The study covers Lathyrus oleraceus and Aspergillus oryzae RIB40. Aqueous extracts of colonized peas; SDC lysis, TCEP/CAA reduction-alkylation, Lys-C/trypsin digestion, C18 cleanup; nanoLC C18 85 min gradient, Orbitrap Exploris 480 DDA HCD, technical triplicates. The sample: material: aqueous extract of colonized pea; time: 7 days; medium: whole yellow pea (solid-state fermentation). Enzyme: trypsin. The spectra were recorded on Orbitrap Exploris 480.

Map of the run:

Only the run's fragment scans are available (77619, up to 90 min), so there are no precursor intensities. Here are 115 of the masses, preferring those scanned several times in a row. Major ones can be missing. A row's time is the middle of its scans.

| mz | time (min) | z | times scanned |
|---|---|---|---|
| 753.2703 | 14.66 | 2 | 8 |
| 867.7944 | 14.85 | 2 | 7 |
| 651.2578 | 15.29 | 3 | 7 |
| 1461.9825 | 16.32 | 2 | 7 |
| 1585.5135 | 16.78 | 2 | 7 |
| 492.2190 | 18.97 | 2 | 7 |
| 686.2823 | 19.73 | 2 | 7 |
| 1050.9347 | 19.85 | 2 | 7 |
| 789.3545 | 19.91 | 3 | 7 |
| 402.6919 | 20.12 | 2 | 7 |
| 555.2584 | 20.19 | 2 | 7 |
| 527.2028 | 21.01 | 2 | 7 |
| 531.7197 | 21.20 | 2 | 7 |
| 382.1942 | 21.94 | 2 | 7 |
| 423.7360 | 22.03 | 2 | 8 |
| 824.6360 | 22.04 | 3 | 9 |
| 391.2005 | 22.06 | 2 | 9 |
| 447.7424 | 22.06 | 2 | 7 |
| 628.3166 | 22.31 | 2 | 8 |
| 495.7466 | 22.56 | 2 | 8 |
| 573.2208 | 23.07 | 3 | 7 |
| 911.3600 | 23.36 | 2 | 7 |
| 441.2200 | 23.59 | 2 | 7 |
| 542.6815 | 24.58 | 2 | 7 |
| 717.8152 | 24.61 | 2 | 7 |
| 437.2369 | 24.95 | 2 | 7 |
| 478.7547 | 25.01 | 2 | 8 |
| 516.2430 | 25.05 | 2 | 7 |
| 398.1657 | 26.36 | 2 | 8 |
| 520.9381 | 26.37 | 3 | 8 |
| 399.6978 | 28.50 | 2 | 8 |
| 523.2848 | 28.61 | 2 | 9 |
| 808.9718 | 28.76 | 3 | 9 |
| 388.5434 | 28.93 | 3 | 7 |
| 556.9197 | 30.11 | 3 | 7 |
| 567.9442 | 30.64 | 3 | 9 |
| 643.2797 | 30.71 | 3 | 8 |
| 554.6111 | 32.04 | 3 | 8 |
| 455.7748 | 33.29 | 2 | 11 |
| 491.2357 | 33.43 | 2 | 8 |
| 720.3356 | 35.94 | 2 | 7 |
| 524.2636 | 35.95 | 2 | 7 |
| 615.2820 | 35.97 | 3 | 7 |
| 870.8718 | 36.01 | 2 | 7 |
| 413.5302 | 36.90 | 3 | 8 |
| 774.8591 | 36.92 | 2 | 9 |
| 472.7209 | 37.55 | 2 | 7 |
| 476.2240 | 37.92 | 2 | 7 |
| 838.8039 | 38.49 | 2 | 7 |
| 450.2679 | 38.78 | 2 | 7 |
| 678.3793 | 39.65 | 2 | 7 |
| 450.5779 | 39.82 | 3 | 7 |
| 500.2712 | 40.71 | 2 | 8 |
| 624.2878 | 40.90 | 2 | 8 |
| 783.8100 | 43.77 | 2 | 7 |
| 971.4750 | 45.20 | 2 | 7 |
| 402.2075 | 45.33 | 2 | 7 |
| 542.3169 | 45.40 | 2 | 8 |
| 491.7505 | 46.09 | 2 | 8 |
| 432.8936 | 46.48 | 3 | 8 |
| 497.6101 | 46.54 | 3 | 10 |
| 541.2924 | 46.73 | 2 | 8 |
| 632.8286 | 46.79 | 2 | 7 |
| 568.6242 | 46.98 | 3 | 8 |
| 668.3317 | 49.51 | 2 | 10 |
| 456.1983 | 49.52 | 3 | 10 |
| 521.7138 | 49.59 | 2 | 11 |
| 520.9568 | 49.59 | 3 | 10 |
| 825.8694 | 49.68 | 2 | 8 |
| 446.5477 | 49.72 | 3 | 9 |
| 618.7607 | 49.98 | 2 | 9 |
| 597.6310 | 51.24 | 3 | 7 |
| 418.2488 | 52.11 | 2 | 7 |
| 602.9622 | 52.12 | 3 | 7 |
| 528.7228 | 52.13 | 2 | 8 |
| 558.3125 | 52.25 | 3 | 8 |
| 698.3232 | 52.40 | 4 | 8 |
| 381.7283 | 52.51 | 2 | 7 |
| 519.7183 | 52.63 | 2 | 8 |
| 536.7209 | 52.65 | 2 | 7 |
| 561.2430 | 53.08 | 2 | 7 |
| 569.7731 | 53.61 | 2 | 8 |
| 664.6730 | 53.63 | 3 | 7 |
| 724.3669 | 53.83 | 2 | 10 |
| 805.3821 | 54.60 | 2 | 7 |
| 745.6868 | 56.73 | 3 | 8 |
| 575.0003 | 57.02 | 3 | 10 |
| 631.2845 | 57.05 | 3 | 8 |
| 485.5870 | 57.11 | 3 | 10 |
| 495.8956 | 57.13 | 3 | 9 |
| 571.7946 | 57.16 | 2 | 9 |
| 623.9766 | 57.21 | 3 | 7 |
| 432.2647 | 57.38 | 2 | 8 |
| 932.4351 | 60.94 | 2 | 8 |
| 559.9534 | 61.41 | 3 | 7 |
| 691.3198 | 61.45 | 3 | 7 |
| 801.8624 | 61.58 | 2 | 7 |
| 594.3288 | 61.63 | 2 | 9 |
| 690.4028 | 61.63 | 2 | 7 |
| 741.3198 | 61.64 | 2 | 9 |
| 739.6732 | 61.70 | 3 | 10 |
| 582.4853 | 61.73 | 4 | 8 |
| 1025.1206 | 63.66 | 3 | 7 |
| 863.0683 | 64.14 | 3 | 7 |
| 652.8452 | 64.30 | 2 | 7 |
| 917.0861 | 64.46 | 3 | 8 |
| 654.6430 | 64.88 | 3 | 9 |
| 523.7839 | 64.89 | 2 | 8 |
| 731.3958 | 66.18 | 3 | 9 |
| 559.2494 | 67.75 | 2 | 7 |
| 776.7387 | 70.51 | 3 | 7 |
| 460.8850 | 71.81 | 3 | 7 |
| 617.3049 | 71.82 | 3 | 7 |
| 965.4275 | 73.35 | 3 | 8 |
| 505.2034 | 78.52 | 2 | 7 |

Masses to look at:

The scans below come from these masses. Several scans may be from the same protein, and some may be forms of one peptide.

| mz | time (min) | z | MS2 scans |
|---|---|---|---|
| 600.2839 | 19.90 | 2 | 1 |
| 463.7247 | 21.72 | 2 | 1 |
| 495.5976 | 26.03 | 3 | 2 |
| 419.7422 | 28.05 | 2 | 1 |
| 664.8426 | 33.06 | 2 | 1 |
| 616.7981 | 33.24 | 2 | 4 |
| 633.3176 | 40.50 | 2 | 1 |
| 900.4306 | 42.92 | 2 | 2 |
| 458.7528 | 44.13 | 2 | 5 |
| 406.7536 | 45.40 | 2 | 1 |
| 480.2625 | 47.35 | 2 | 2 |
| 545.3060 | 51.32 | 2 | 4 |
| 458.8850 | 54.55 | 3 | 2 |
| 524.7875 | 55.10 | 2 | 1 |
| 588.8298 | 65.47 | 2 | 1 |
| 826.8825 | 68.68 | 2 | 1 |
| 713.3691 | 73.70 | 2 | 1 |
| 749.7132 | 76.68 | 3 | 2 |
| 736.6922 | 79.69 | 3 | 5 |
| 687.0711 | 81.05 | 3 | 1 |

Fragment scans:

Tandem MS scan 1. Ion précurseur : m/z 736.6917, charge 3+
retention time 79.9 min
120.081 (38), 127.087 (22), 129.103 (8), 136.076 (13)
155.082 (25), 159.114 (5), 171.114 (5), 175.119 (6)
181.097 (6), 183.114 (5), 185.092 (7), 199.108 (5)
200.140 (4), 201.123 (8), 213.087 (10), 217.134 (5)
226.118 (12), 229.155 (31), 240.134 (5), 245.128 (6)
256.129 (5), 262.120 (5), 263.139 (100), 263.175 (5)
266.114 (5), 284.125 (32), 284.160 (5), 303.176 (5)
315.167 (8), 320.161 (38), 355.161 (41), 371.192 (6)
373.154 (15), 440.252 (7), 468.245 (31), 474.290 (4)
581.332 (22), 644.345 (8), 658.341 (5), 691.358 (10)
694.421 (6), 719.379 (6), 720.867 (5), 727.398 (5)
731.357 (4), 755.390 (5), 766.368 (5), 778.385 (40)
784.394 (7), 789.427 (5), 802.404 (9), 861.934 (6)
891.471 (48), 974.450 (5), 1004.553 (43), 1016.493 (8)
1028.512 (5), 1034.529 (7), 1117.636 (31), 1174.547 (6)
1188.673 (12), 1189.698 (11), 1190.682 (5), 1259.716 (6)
What each peak is: imm F at 120.081, b2-H2O at 183.114, b2 at 201.123, internal AGP at 226.118, y2-H2O at 245.128, y2 at 263.139, internal DAP at 284.125, b3-H2O at 284.160, internal SLN at 315.167, y3 at 320.161, b4-H2O at 371.192, internal PQM[Oxidation] at 373.154, internal PTLFNA at 644.345, b7 at 731.357, y10 at 1034.529, b11 at 1174.547
Plausible peptides:
#1 LSTSLNDAPQM[Oxidation]PTLFNAAGPF | 90%
From: DNA, SC012 (AO090012000708, Q2UC76)

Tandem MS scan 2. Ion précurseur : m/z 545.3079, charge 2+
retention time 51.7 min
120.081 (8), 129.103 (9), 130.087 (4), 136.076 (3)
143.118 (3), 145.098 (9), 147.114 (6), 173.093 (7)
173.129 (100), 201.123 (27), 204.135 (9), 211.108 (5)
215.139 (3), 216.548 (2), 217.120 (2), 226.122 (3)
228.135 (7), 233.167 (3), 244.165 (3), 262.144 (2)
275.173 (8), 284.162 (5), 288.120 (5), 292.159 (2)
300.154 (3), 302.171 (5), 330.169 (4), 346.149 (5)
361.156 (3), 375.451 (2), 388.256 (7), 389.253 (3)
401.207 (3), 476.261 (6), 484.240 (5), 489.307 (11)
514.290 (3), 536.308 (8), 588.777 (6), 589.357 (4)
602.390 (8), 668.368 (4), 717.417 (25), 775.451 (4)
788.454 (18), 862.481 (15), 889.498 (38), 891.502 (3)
What each peak is: y1-H2O at 129.103, y1-NH3 at 130.087, internal TA-CO at 145.098, y1 at 147.114, internal TA at 173.093, a2 at 173.129, b2 at 201.123, y2 at 204.135, internal LT at 215.139, y3 at 275.173, b3-H2O at 284.162, internal TAD at 288.120, internal ADL at 300.154, b3 at 302.171, internal DLT at 330.169, y4 at 388.256, internal LTAD at 401.207, y5 at 489.307, prec-H2O++ at 536.308, y6 at 602.390, y7 at 717.417, y8 at 788.454, y9 at 889.498
Plausible peptides:
#1 SLTADLTLAGK | 99%
From: Probable alpha/beta-glucosidase agdC (agdC, Q2UQV7)

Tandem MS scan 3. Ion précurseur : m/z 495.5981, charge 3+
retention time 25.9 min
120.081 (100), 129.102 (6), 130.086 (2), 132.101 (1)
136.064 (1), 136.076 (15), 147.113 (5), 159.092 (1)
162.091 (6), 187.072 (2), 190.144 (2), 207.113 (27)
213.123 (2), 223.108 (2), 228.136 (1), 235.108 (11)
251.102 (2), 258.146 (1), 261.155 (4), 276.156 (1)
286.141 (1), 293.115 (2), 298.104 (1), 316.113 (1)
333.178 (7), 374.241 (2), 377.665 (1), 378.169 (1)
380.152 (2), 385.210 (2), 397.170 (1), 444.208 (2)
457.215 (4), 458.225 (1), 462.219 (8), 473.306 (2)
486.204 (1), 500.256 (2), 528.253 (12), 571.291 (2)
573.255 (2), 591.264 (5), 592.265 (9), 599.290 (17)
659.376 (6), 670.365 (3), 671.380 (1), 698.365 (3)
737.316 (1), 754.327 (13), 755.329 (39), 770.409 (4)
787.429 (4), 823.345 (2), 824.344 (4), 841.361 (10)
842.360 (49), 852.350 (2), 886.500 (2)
What each peak is: y1-H2O at 129.102, y1-NH3 at 130.086, y1 at 147.113, y2 at 261.155, y3 at 374.241, y7-H2O++ at 385.210, b4 at 457.215, y4 at 473.306, a5 at 500.256, b5 at 528.253, b6 at 599.290, y6 at 659.376, a7 at 670.365, b7 at 698.365, y7-NH3 at 770.409, y7 at 787.429, y8 at 886.500
Plausible peptides:
#1 RDANAAVQGEVLNK | 99%
From: DNA, SC012 (AO090012000088, Q2UDP6)
Probably co-isolated: FSYEEGEK, 2+, precursor 494.72. Ions: b2 at 235.108, y2 at 276.156, y3 at 333.178, y4 at 462.219, y5 at 591.264, y6 at 754.327, y7 at 841.361

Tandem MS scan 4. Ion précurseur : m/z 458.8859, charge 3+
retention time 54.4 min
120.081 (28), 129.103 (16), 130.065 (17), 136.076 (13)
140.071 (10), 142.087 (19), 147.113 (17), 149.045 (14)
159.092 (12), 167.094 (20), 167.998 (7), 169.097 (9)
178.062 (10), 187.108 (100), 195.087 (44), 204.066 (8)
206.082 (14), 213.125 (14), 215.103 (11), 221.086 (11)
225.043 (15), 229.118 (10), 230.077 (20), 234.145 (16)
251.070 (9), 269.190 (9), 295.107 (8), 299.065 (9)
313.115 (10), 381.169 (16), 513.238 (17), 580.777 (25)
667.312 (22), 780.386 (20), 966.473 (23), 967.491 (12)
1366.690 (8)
What each peak is: imm F at 120.081, y1-H2O at 129.103, y1 at 147.113, imm W at 159.092, internal GH-CO at 167.094, a2 at 187.108, internal GH at 195.087, b2 at 215.103, internal DN at 230.077, y2 at 234.145, internal GHW at 381.169, y10++ at 580.777, y6 at 667.312, y7 at 780.386, y8 at 966.473
Plausible peptides:
#1 DVGHWLGDNFSK | 95%
From: Probable alpha/beta-glucosidase agdC (agdC, Q2UQV7)

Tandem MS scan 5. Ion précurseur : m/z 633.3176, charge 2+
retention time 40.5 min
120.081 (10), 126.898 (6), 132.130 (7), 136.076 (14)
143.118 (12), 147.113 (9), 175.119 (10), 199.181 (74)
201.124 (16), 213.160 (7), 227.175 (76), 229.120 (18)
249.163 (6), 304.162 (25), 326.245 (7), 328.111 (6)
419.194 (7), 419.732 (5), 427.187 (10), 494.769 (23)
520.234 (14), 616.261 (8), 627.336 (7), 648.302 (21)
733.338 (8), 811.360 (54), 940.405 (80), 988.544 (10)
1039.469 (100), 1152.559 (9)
What each peak is: imm Y at 136.076, y1 at 175.119, a2 at 199.181, internal VE-CO at 201.124, internal LV at 213.160, b2 at 227.175, internal VE at 229.120, y2 at 304.162, b3 at 326.245, y3 at 419.194, y4 at 520.234, y5 at 648.302, y6 at 811.360, y7 at 940.405, y8 at 1039.469, y9 at 1152.559
Plausible peptides:
#1 LLVEYQTDER | 90%
From: Probable alpha/beta-glucosidase agdC (agdC, Q2UQV7)

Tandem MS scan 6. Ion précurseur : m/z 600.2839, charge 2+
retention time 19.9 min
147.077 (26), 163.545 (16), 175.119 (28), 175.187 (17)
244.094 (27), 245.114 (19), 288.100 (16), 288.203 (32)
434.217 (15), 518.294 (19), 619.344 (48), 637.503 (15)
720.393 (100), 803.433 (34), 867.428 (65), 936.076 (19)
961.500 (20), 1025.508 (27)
What each peak is: a2 at 147.077, y1 at 175.119, b3-H2O at 244.094, y2 at 288.203, y7++ at 434.217, y4 at 518.294, y5 at 619.344, y6 at 720.393, y7-CH4SO at 803.433, y7 at 867.428, y9-CH4SO at 961.500, y9 at 1025.508
Plausible peptides:
#1 SSSAM[Oxidation]TTTELR | 99%
From: Probable alpha/beta-glucosidase agdC (agdC, Q2UQV7)

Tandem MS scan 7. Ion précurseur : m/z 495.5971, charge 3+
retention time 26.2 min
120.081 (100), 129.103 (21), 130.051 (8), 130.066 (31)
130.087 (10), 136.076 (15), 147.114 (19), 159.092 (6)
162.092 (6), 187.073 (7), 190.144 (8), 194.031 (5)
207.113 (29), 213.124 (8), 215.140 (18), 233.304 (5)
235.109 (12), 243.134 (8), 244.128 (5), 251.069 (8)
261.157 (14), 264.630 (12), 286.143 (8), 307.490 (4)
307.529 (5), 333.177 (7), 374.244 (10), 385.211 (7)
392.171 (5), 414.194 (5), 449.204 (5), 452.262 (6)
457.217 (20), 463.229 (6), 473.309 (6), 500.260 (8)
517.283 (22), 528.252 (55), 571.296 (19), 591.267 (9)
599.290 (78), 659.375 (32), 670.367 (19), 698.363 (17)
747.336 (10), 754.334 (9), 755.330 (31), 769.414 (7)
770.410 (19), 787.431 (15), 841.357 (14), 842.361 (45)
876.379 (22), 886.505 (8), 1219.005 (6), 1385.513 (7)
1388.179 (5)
Same precursor as scan 3 and at about the same time. Shared peaks include scan 3's b7, y1, y2, y3, y4, y6, y7 and y8.
What each peak is: y1-H2O at 129.103, y1-NH3 at 130.087, y1 at 147.114, y2-NH3 at 244.128, y2 at 261.157, b5++ at 264.630, internal GEV at 286.143, y3 at 374.244, y7-H2O++ at 385.211, b4 at 457.217, y4 at 473.309, a5 at 500.260, b5 at 528.252, a6 at 571.296, b6 at 599.290, y6 at 659.375, a7 at 670.367, b7 at 698.363, y7-H2O at 769.414, y7-NH3 at 770.410, y7 at 787.431, y8 at 886.505
Plausible peptides:
#1 RDANAAVQGEVLNK | 99%
From: DNA, SC012 (AO090012000088, Q2UDP6)

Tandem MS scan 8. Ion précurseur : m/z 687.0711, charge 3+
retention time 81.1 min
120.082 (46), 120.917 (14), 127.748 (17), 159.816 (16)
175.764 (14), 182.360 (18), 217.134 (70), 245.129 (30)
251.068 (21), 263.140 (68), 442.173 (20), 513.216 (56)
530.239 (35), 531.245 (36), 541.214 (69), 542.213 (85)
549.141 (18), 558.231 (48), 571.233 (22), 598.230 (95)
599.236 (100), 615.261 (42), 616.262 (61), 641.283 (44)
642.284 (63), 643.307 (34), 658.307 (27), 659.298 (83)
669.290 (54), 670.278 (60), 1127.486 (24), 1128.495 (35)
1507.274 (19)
What each peak is: no ion series assigned
Plausible peptides: not identified

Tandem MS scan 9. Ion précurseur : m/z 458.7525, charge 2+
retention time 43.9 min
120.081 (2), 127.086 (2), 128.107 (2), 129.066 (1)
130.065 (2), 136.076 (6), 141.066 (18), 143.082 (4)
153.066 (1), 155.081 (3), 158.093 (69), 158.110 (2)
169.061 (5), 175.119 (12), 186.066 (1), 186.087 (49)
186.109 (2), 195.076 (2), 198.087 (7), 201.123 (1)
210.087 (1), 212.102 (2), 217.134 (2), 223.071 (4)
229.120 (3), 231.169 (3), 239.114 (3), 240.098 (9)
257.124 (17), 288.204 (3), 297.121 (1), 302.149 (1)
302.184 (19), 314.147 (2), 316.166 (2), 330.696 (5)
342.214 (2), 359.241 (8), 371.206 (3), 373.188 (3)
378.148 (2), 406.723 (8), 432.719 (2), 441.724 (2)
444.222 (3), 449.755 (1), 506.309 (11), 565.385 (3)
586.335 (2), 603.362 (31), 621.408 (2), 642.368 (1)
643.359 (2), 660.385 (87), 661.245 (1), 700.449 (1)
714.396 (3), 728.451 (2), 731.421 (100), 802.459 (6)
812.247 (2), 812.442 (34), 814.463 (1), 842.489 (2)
What each peak is: imm F at 120.081, internal GP-CO at 127.086, internal AG at 129.066, internal AA at 143.082, internal GP at 155.081, a2 at 158.093, b2-NH3 at 169.061, y1 at 175.119, b2 at 186.087, b3-H2O at 239.114, b3-NH3 at 240.098, b3 at 257.124, y2 at 288.204, b4-NH3 at 297.121, internal GPF at 302.149, y5++ at 302.184, b4 at 314.147, internal PFA at 316.166, y6++ at 330.696, y3-NH3 at 342.214, y3 at 359.241, internal AGPF at 373.188, y4 at 506.309, y5-NH3 at 586.335, y5 at 603.362, y6-NH3 at 643.359, y6 at 660.385, y7-NH3 at 714.396, y7 at 731.421, y8 at 802.459
Plausible peptides:
#1 NAAGPFAIR | 99%
From: DNA, SC012 (AO090012000708, Q2UC76)

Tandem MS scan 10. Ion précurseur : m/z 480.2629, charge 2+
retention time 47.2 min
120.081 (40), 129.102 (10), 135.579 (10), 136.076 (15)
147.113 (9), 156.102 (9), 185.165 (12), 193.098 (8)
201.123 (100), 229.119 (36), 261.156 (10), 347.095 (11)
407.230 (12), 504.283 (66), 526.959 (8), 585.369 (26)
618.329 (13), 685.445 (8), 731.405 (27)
What each peak is: y1-H2O at 129.102, imm Y at 136.076, y1 at 147.113, a2 at 201.123, b2 at 229.119, y3 at 407.230, y4 at 504.283, y5 at 618.329, y6 at 731.405
Plausible peptides:
#1 DLLNPPYK | 95%
From: Probable alpha/beta-glucosidase agdC (agdC, Q2UQV7)

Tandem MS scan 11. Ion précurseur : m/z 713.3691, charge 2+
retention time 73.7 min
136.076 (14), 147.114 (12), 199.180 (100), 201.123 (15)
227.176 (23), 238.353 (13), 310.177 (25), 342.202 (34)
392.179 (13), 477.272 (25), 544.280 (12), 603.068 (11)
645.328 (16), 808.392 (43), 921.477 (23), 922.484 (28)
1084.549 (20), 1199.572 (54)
What each peak is: imm Y at 136.076, y1 at 147.114, a2 at 199.180, b2 at 227.176, y2 at 310.177, b3 at 342.202, y4 at 544.280, y5 at 645.328, y6 at 808.392, y7 at 921.477, y8 at 1084.549, y9 at 1199.572
Plausible peptides:
#1 LLDYIYTSFYK | 99%
From: Probable alpha/beta-glucosidase agdC (agdC, Q2UQV7)

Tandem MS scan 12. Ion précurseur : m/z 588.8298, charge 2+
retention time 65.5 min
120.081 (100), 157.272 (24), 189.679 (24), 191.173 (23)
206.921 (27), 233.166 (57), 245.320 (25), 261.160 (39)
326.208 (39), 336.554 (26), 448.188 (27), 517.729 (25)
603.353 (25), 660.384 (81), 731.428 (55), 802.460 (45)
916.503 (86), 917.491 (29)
Against scan 9, the neutral mass is about 260.15 Da heavier. Recurring here: scan 9's y6, y7 and y8.
What each peak is: imm F at 120.081, a2 at 233.166, b2 at 261.160, y6 at 660.384, y7 at 731.428, y8 at 802.460, y9 at 916.503
Plausible peptides:
#1 LFNAAGPFAIR | 99%
From: DNA, SC012 (AO090012000708, Q2UC76)

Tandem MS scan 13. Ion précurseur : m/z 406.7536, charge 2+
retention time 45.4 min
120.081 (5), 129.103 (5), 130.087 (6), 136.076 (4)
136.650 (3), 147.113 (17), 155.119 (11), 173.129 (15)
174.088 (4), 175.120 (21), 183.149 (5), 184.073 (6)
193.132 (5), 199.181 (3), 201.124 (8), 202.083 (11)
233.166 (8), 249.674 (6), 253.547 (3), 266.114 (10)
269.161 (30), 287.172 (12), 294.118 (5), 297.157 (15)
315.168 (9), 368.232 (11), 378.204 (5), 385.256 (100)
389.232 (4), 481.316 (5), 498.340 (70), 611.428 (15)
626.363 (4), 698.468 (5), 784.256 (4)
What each peak is: internal SI-CO at 173.129, a3 at 174.088, y1 at 175.120, b3-H2O at 184.073, internal SI at 201.124, b3 at 202.083, y4++ at 249.674, a4 at 287.172, b4-H2O at 297.157, b4 at 315.168, y3-NH3 at 368.232, y3 at 385.256, y4-NH3 at 481.316, y4 at 498.340, y5 at 611.428
Plausible peptides:
#1 GGSIIPIR | 99%
From: Probable alpha/beta-glucosidase agdC (agdC, Q2UQV7)

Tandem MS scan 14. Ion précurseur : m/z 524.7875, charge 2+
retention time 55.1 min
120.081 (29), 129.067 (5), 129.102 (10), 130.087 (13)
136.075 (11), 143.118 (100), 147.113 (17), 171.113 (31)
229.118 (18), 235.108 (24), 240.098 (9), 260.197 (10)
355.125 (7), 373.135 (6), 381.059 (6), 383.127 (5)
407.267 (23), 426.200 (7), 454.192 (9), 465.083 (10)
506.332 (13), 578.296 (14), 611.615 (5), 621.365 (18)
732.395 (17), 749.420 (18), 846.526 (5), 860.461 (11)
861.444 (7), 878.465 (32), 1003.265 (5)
What each peak is: imm F at 120.081, y1-H2O at 129.102, y1-NH3 at 130.087, a2 at 143.118, y1 at 147.113, b2 at 171.113, y2 at 260.197, internal EQD-H2O at 355.125, internal EQD at 373.135, y3 at 407.267, y4 at 506.332, y5 at 621.365, y6-NH3 at 732.395, y6 at 749.420, y7-H2O at 860.461, y7-NH3 at 861.444, y7 at 878.465
Plausible peptides:
#1 GLEQDVFLK | 99%
From: Probable alpha/beta-glucosidase agdC (agdC, Q2UQV7)

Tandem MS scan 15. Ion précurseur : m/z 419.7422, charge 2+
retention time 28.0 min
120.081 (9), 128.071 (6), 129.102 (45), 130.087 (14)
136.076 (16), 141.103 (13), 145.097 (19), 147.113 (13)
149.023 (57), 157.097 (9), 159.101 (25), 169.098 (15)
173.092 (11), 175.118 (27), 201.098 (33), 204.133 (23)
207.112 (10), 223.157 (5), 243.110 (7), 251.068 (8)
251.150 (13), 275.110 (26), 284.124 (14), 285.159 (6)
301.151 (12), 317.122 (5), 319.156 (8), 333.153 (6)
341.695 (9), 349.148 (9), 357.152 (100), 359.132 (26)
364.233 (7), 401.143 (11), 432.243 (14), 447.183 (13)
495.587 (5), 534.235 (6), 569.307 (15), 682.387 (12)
What each peak is: a2 at 129.102, y1-NH3 at 130.087, y1 at 147.113, b2 at 157.097, y2 at 204.133, y5++ at 285.159, y3-H2O at 301.151, y3 at 319.156, y6++ at 341.695, internal LHI at 364.233, y4 at 432.243, y5 at 569.307, y6 at 682.387
Plausible peptides:
#1 GVLHIDGK | 99%
From: Probable alpha/beta-glucosidase agdC (agdC, Q2UQV7)

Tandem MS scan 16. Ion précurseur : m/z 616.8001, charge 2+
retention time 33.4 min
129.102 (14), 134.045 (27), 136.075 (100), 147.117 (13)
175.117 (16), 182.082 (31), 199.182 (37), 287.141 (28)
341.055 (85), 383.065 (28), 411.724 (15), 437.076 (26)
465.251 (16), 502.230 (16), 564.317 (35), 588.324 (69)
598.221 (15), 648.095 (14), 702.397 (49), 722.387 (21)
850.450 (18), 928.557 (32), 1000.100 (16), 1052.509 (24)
What each peak is: no ion series assigned
Plausible peptides: unassigned

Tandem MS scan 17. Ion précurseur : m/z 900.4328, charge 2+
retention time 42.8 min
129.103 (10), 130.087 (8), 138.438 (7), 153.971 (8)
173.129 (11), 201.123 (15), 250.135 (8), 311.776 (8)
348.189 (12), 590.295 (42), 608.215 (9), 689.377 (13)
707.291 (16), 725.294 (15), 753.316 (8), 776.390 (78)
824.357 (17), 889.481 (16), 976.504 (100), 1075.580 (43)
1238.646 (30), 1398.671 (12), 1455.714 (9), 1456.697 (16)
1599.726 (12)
What each peak is: y1-H2O at 129.103, y1-NH3 at 130.087, a2 at 173.129, b2 at 201.123, y3 at 348.189, y6 at 590.295, b7-H2O at 707.291, b7 at 725.294, y8 at 776.390, b8 at 824.357, y9 at 889.481, y10 at 976.504, y11 at 1075.580, y12 at 1238.646, y13 at 1398.671, y14 at 1455.714, y16 at 1599.726
Plausible peptides:
#1 VTGSGC[Carbamidomethyl]YVSISVGNASNK | 99%
From: DNA, SC012 (AO090012000088, Q2UDP6)

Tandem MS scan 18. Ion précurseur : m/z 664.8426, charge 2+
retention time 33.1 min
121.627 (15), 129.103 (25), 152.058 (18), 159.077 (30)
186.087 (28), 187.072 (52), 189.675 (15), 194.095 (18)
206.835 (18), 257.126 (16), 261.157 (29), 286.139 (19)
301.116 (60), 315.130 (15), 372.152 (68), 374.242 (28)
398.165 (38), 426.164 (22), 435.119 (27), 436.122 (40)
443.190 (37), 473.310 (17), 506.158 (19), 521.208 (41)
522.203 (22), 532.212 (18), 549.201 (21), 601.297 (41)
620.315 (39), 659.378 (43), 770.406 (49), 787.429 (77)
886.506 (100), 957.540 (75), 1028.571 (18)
Against scan 7, the neutral mass is about 156.10 Da lighter. Recurring here: scan 7's y2, y3, y4, y6, y7 and y8. Moved by the same mass: scan 7's b4 to 301.116 (b3 here), b5 to 372.152 (b4 here), b6 to 443.190 (b5 here).
What each peak is: y1-H2O at 129.103, a2 at 159.077, internal AN at 186.087, b2 at 187.072, internal ANA at 257.126, y2 at 261.157, internal GEV at 286.139, b3 at 301.116, internal QGE at 315.130, b4 at 372.152, y3 at 374.242, b5-NH3 at 426.164, b5 at 443.190, y4 at 473.310, y6 at 659.378, y7-NH3 at 770.406, y7 at 787.429, y8 at 886.506, y9 at 957.540, y10 at 1028.571
Plausible peptides:
#1 DANAAVQGEVLNK | 99%
From: DNA, SC012 (AO090012000088, Q2UDP6)

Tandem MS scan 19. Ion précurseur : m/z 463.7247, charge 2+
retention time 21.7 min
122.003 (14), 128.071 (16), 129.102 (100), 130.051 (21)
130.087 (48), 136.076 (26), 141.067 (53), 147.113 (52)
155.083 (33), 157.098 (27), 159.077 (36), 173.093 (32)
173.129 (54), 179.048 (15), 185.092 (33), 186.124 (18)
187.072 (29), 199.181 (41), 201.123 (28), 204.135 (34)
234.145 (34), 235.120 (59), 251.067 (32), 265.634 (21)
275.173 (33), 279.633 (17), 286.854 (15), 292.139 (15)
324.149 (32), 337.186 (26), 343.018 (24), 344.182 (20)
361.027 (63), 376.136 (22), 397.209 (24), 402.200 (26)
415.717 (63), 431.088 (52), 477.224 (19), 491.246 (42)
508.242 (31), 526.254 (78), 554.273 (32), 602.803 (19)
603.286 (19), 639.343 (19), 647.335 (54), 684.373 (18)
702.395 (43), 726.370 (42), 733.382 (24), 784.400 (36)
What each peak is: y1-H2O at 129.102, y1-NH3 at 130.087, imm Y at 136.076, y1 at 147.113, a2 at 173.093, y2 at 234.145, y3 at 397.209, y4-H2O at 508.242, y4 at 526.254, y5 at 639.343, y6 at 726.370
Plausible peptides:
#1 EASIEYSK | 98%
From: Probable alpha/beta-glucosidase agdC (agdC, Q2UQV7)
Probably co-isolated: ADPHWHGVSEAGK, 3+, precursor 464.22. Ions: b2 at 187.072, y2 at 204.135, y3 at 275.173, y5 at 491.246, y7 at 647.335, y8 at 784.400

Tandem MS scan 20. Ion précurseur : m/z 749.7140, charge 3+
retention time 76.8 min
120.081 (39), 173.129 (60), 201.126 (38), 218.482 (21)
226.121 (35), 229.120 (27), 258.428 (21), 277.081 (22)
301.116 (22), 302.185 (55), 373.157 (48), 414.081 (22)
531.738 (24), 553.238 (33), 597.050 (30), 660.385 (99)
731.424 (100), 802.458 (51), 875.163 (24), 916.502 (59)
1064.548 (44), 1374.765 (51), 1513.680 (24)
Compared with scan 12, the neutral mass is about 1070.48 Da heavier. Recurring here: that scan's y6, y7, y8 and y9.
What each peak is: imm F at 120.081, a2 at 173.129, b2 at 201.126, internal PQ at 226.121, internal NDA at 301.116, y5++ at 302.185, internal PQM[Oxidation] at 373.157, y6 at 660.385, y7 at 731.424, y8 at 802.458, y9 at 916.502, y13 at 1374.765
Plausible peptides:
#1 SLNDAPQM[Oxidation]PTLFNAAGPFAIR | 85%
From: DNA, SC012 (AO090012000708, Q2UC76)

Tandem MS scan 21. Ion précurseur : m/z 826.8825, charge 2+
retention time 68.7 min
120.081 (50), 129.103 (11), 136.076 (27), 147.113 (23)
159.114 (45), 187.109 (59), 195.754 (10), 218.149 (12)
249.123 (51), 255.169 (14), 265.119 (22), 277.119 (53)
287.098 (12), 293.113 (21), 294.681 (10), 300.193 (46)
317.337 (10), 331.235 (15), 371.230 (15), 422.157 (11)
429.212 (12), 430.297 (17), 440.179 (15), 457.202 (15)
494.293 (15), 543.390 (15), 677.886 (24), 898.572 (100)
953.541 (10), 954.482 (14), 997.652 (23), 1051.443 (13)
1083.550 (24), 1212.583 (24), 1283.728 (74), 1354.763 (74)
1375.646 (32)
What each peak is: imm F at 120.081, y1-H2O at 129.103, imm Y at 136.076, y1 at 147.113, a2 at 249.123, b2 at 277.119, internal EYE at 422.157, b3 at 440.179, y4 at 494.293, y8 at 954.482, y9 at 1083.550, y10 at 1212.583, y11 at 1375.646
Plausible peptides:
#1 FEYEEEPFSFTVK with an M+1 precursor | 99%
From: Probable alpha/beta-glucosidase agdC (agdC, Q2UQV7)

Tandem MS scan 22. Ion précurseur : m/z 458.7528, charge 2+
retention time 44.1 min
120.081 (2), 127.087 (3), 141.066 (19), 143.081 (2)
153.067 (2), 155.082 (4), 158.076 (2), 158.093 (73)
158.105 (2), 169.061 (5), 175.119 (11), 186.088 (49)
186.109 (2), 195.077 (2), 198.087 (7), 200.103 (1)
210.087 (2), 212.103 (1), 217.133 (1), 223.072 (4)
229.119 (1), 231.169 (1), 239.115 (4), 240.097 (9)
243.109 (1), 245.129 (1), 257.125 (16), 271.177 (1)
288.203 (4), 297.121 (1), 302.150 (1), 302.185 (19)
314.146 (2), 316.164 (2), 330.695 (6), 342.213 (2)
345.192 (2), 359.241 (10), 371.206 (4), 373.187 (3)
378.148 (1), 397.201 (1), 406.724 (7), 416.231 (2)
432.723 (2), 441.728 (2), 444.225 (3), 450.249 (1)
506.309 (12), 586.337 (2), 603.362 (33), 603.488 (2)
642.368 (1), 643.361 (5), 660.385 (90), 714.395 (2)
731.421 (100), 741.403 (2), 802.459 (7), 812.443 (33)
Same precursor as scan 9 and at about the same time. Recurring here: scan 9's y3, y4, y5, y5++, y6, y6++, y7 and y8.
What each peak is: imm F at 120.081, internal GP-CO at 127.087, internal AA at 143.081, internal GP at 155.082, a2 at 158.093, b2-NH3 at 169.061, y1 at 175.119, b2 at 186.088, internal AAG at 200.103, internal PF-CO at 217.133, b3-H2O at 239.115, b3-NH3 at 240.097, internal PF at 245.129, b3 at 257.125, y2-NH3 at 271.177, y2 at 288.203, b4-NH3 at 297.121, internal GPF at 302.150, y5++ at 302.185, b4 at 314.146, internal PFA at 316.164, y6++ at 330.695, y3-NH3 at 342.213, y3 at 359.241, internal AGPF at 373.187, y4 at 506.309, y5-NH3 at 586.337, y5 at 603.362, y6-NH3 at 643.361, y6 at 660.385, y7-NH3 at 714.395, y7 at 731.421, y8 at 802.459
Plausible peptides:
#1 NAAGPFAIR | 99%
From: DNA, SC012 (AO090012000708, Q2UC76)

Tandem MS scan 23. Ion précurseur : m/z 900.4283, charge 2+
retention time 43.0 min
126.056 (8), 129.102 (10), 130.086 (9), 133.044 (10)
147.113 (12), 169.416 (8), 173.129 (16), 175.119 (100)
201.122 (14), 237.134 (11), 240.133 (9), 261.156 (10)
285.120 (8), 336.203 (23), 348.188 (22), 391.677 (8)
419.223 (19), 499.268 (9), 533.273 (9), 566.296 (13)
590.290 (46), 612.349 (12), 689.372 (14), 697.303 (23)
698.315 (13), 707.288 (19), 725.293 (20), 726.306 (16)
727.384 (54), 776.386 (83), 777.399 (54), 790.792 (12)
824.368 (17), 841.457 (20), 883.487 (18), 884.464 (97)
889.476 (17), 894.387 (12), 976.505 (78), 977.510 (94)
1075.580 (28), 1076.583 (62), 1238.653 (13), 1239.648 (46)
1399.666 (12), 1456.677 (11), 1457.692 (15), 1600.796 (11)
Same precursor as scan 17 and at about the same time. The peaks in common include that scan's b8, y3, y6, y8, y9, y10, y11 and y12.
What each peak is: y1-H2O at 129.102, y1-NH3 at 130.086, imm C(cam) at 133.044, y1 at 147.113, a2 at 173.129, b2 at 201.122, b3-H2O at 240.133, y2 at 261.156, y3 at 348.188, y4 at 419.223, y5 at 533.273, y6 at 590.290, a7 at 697.303, b7-H2O at 707.288, b7 at 725.293, y8 at 776.386, b8 at 824.368, y9 at 889.476, y10 at 976.505, y10 isotope at 977.510, y11 at 1075.580, y12 at 1238.653
Plausible peptides:
#1 VTGSGC[Carbamidomethyl]YVSISVGNASNK | 99%
From: DNA, SC012 (AO090012000088, Q2UDP6)

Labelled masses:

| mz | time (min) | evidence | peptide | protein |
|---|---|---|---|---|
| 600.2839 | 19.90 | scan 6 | SSSAM[Oxidation]TTTELR | agdC |
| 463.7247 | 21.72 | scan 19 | EASIEYSK | agdC |
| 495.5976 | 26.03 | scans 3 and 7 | RDANAAVQGEVLNK | DNA, SC012 (Q2UDP6) |
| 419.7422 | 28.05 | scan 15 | GVLHIDGK | agdC |
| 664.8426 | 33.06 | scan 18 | DANAAVQGEVLNK | DNA, SC012 (Q2UDP6) |
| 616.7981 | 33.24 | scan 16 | no label | - |
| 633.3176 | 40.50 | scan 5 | LLVEYQTDER | agdC |
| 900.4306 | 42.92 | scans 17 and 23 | VTGSGC[Carbamidomethyl]YVSISVGNASNK | DNA, SC012 (Q2UDP6) |
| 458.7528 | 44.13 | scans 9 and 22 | NAAGPFAIR | DNA, SC012 (Q2UC76) |
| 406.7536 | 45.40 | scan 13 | GGSIIPIR | agdC |
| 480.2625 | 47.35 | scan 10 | DLLNPPYK | agdC |
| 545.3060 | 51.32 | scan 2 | SLTADLTLAGK | agdC |
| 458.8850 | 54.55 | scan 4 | DVGHWLGDNFSK | agdC |
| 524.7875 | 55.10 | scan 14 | GLEQDVFLK | agdC |
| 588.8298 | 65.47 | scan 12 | LFNAAGPFAIR | DNA, SC012 (Q2UC76) |
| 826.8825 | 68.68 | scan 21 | FEYEEEPFSFTVK with an M+1 precursor | agdC |
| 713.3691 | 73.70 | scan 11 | LLDYIYTSFYK | agdC |
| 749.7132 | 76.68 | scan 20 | SLNDAPQM[Oxidation]PTLFNAAGPFAIR | DNA, SC012 (Q2UC76) |
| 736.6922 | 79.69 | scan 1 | LSTSLNDAPQM[Oxidation]PTLFNAAGPF | DNA, SC012 (Q2UC76) |
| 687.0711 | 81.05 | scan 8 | no label | - |

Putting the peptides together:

- Scans 1, 9, 12, 20 and 22: 4 peptides of DNA, SC012 (AO090012000708, Q2UC76). These scans cover residues 130-153 of its 154 residues.
- Scans 2, 4, 5, 6, 10, 11, 13, 14, 15, 19 and 21: 11 peptides of Probable alpha/beta-glucosidase agdC (agdC, Q2UQV7). These scans cover residues 40-50, 64-73, 110-122, 252-259, 362-370, 491-498, 566-577, 662-672, 761-779 and 822-829 of its 877 residues.
- Scans 3, 7, 17, 18 and 23: 3 peptides of DNA, SC012 (AO090012000088, Q2UDP6). These scans cover residues 71-102 of its 111 residues.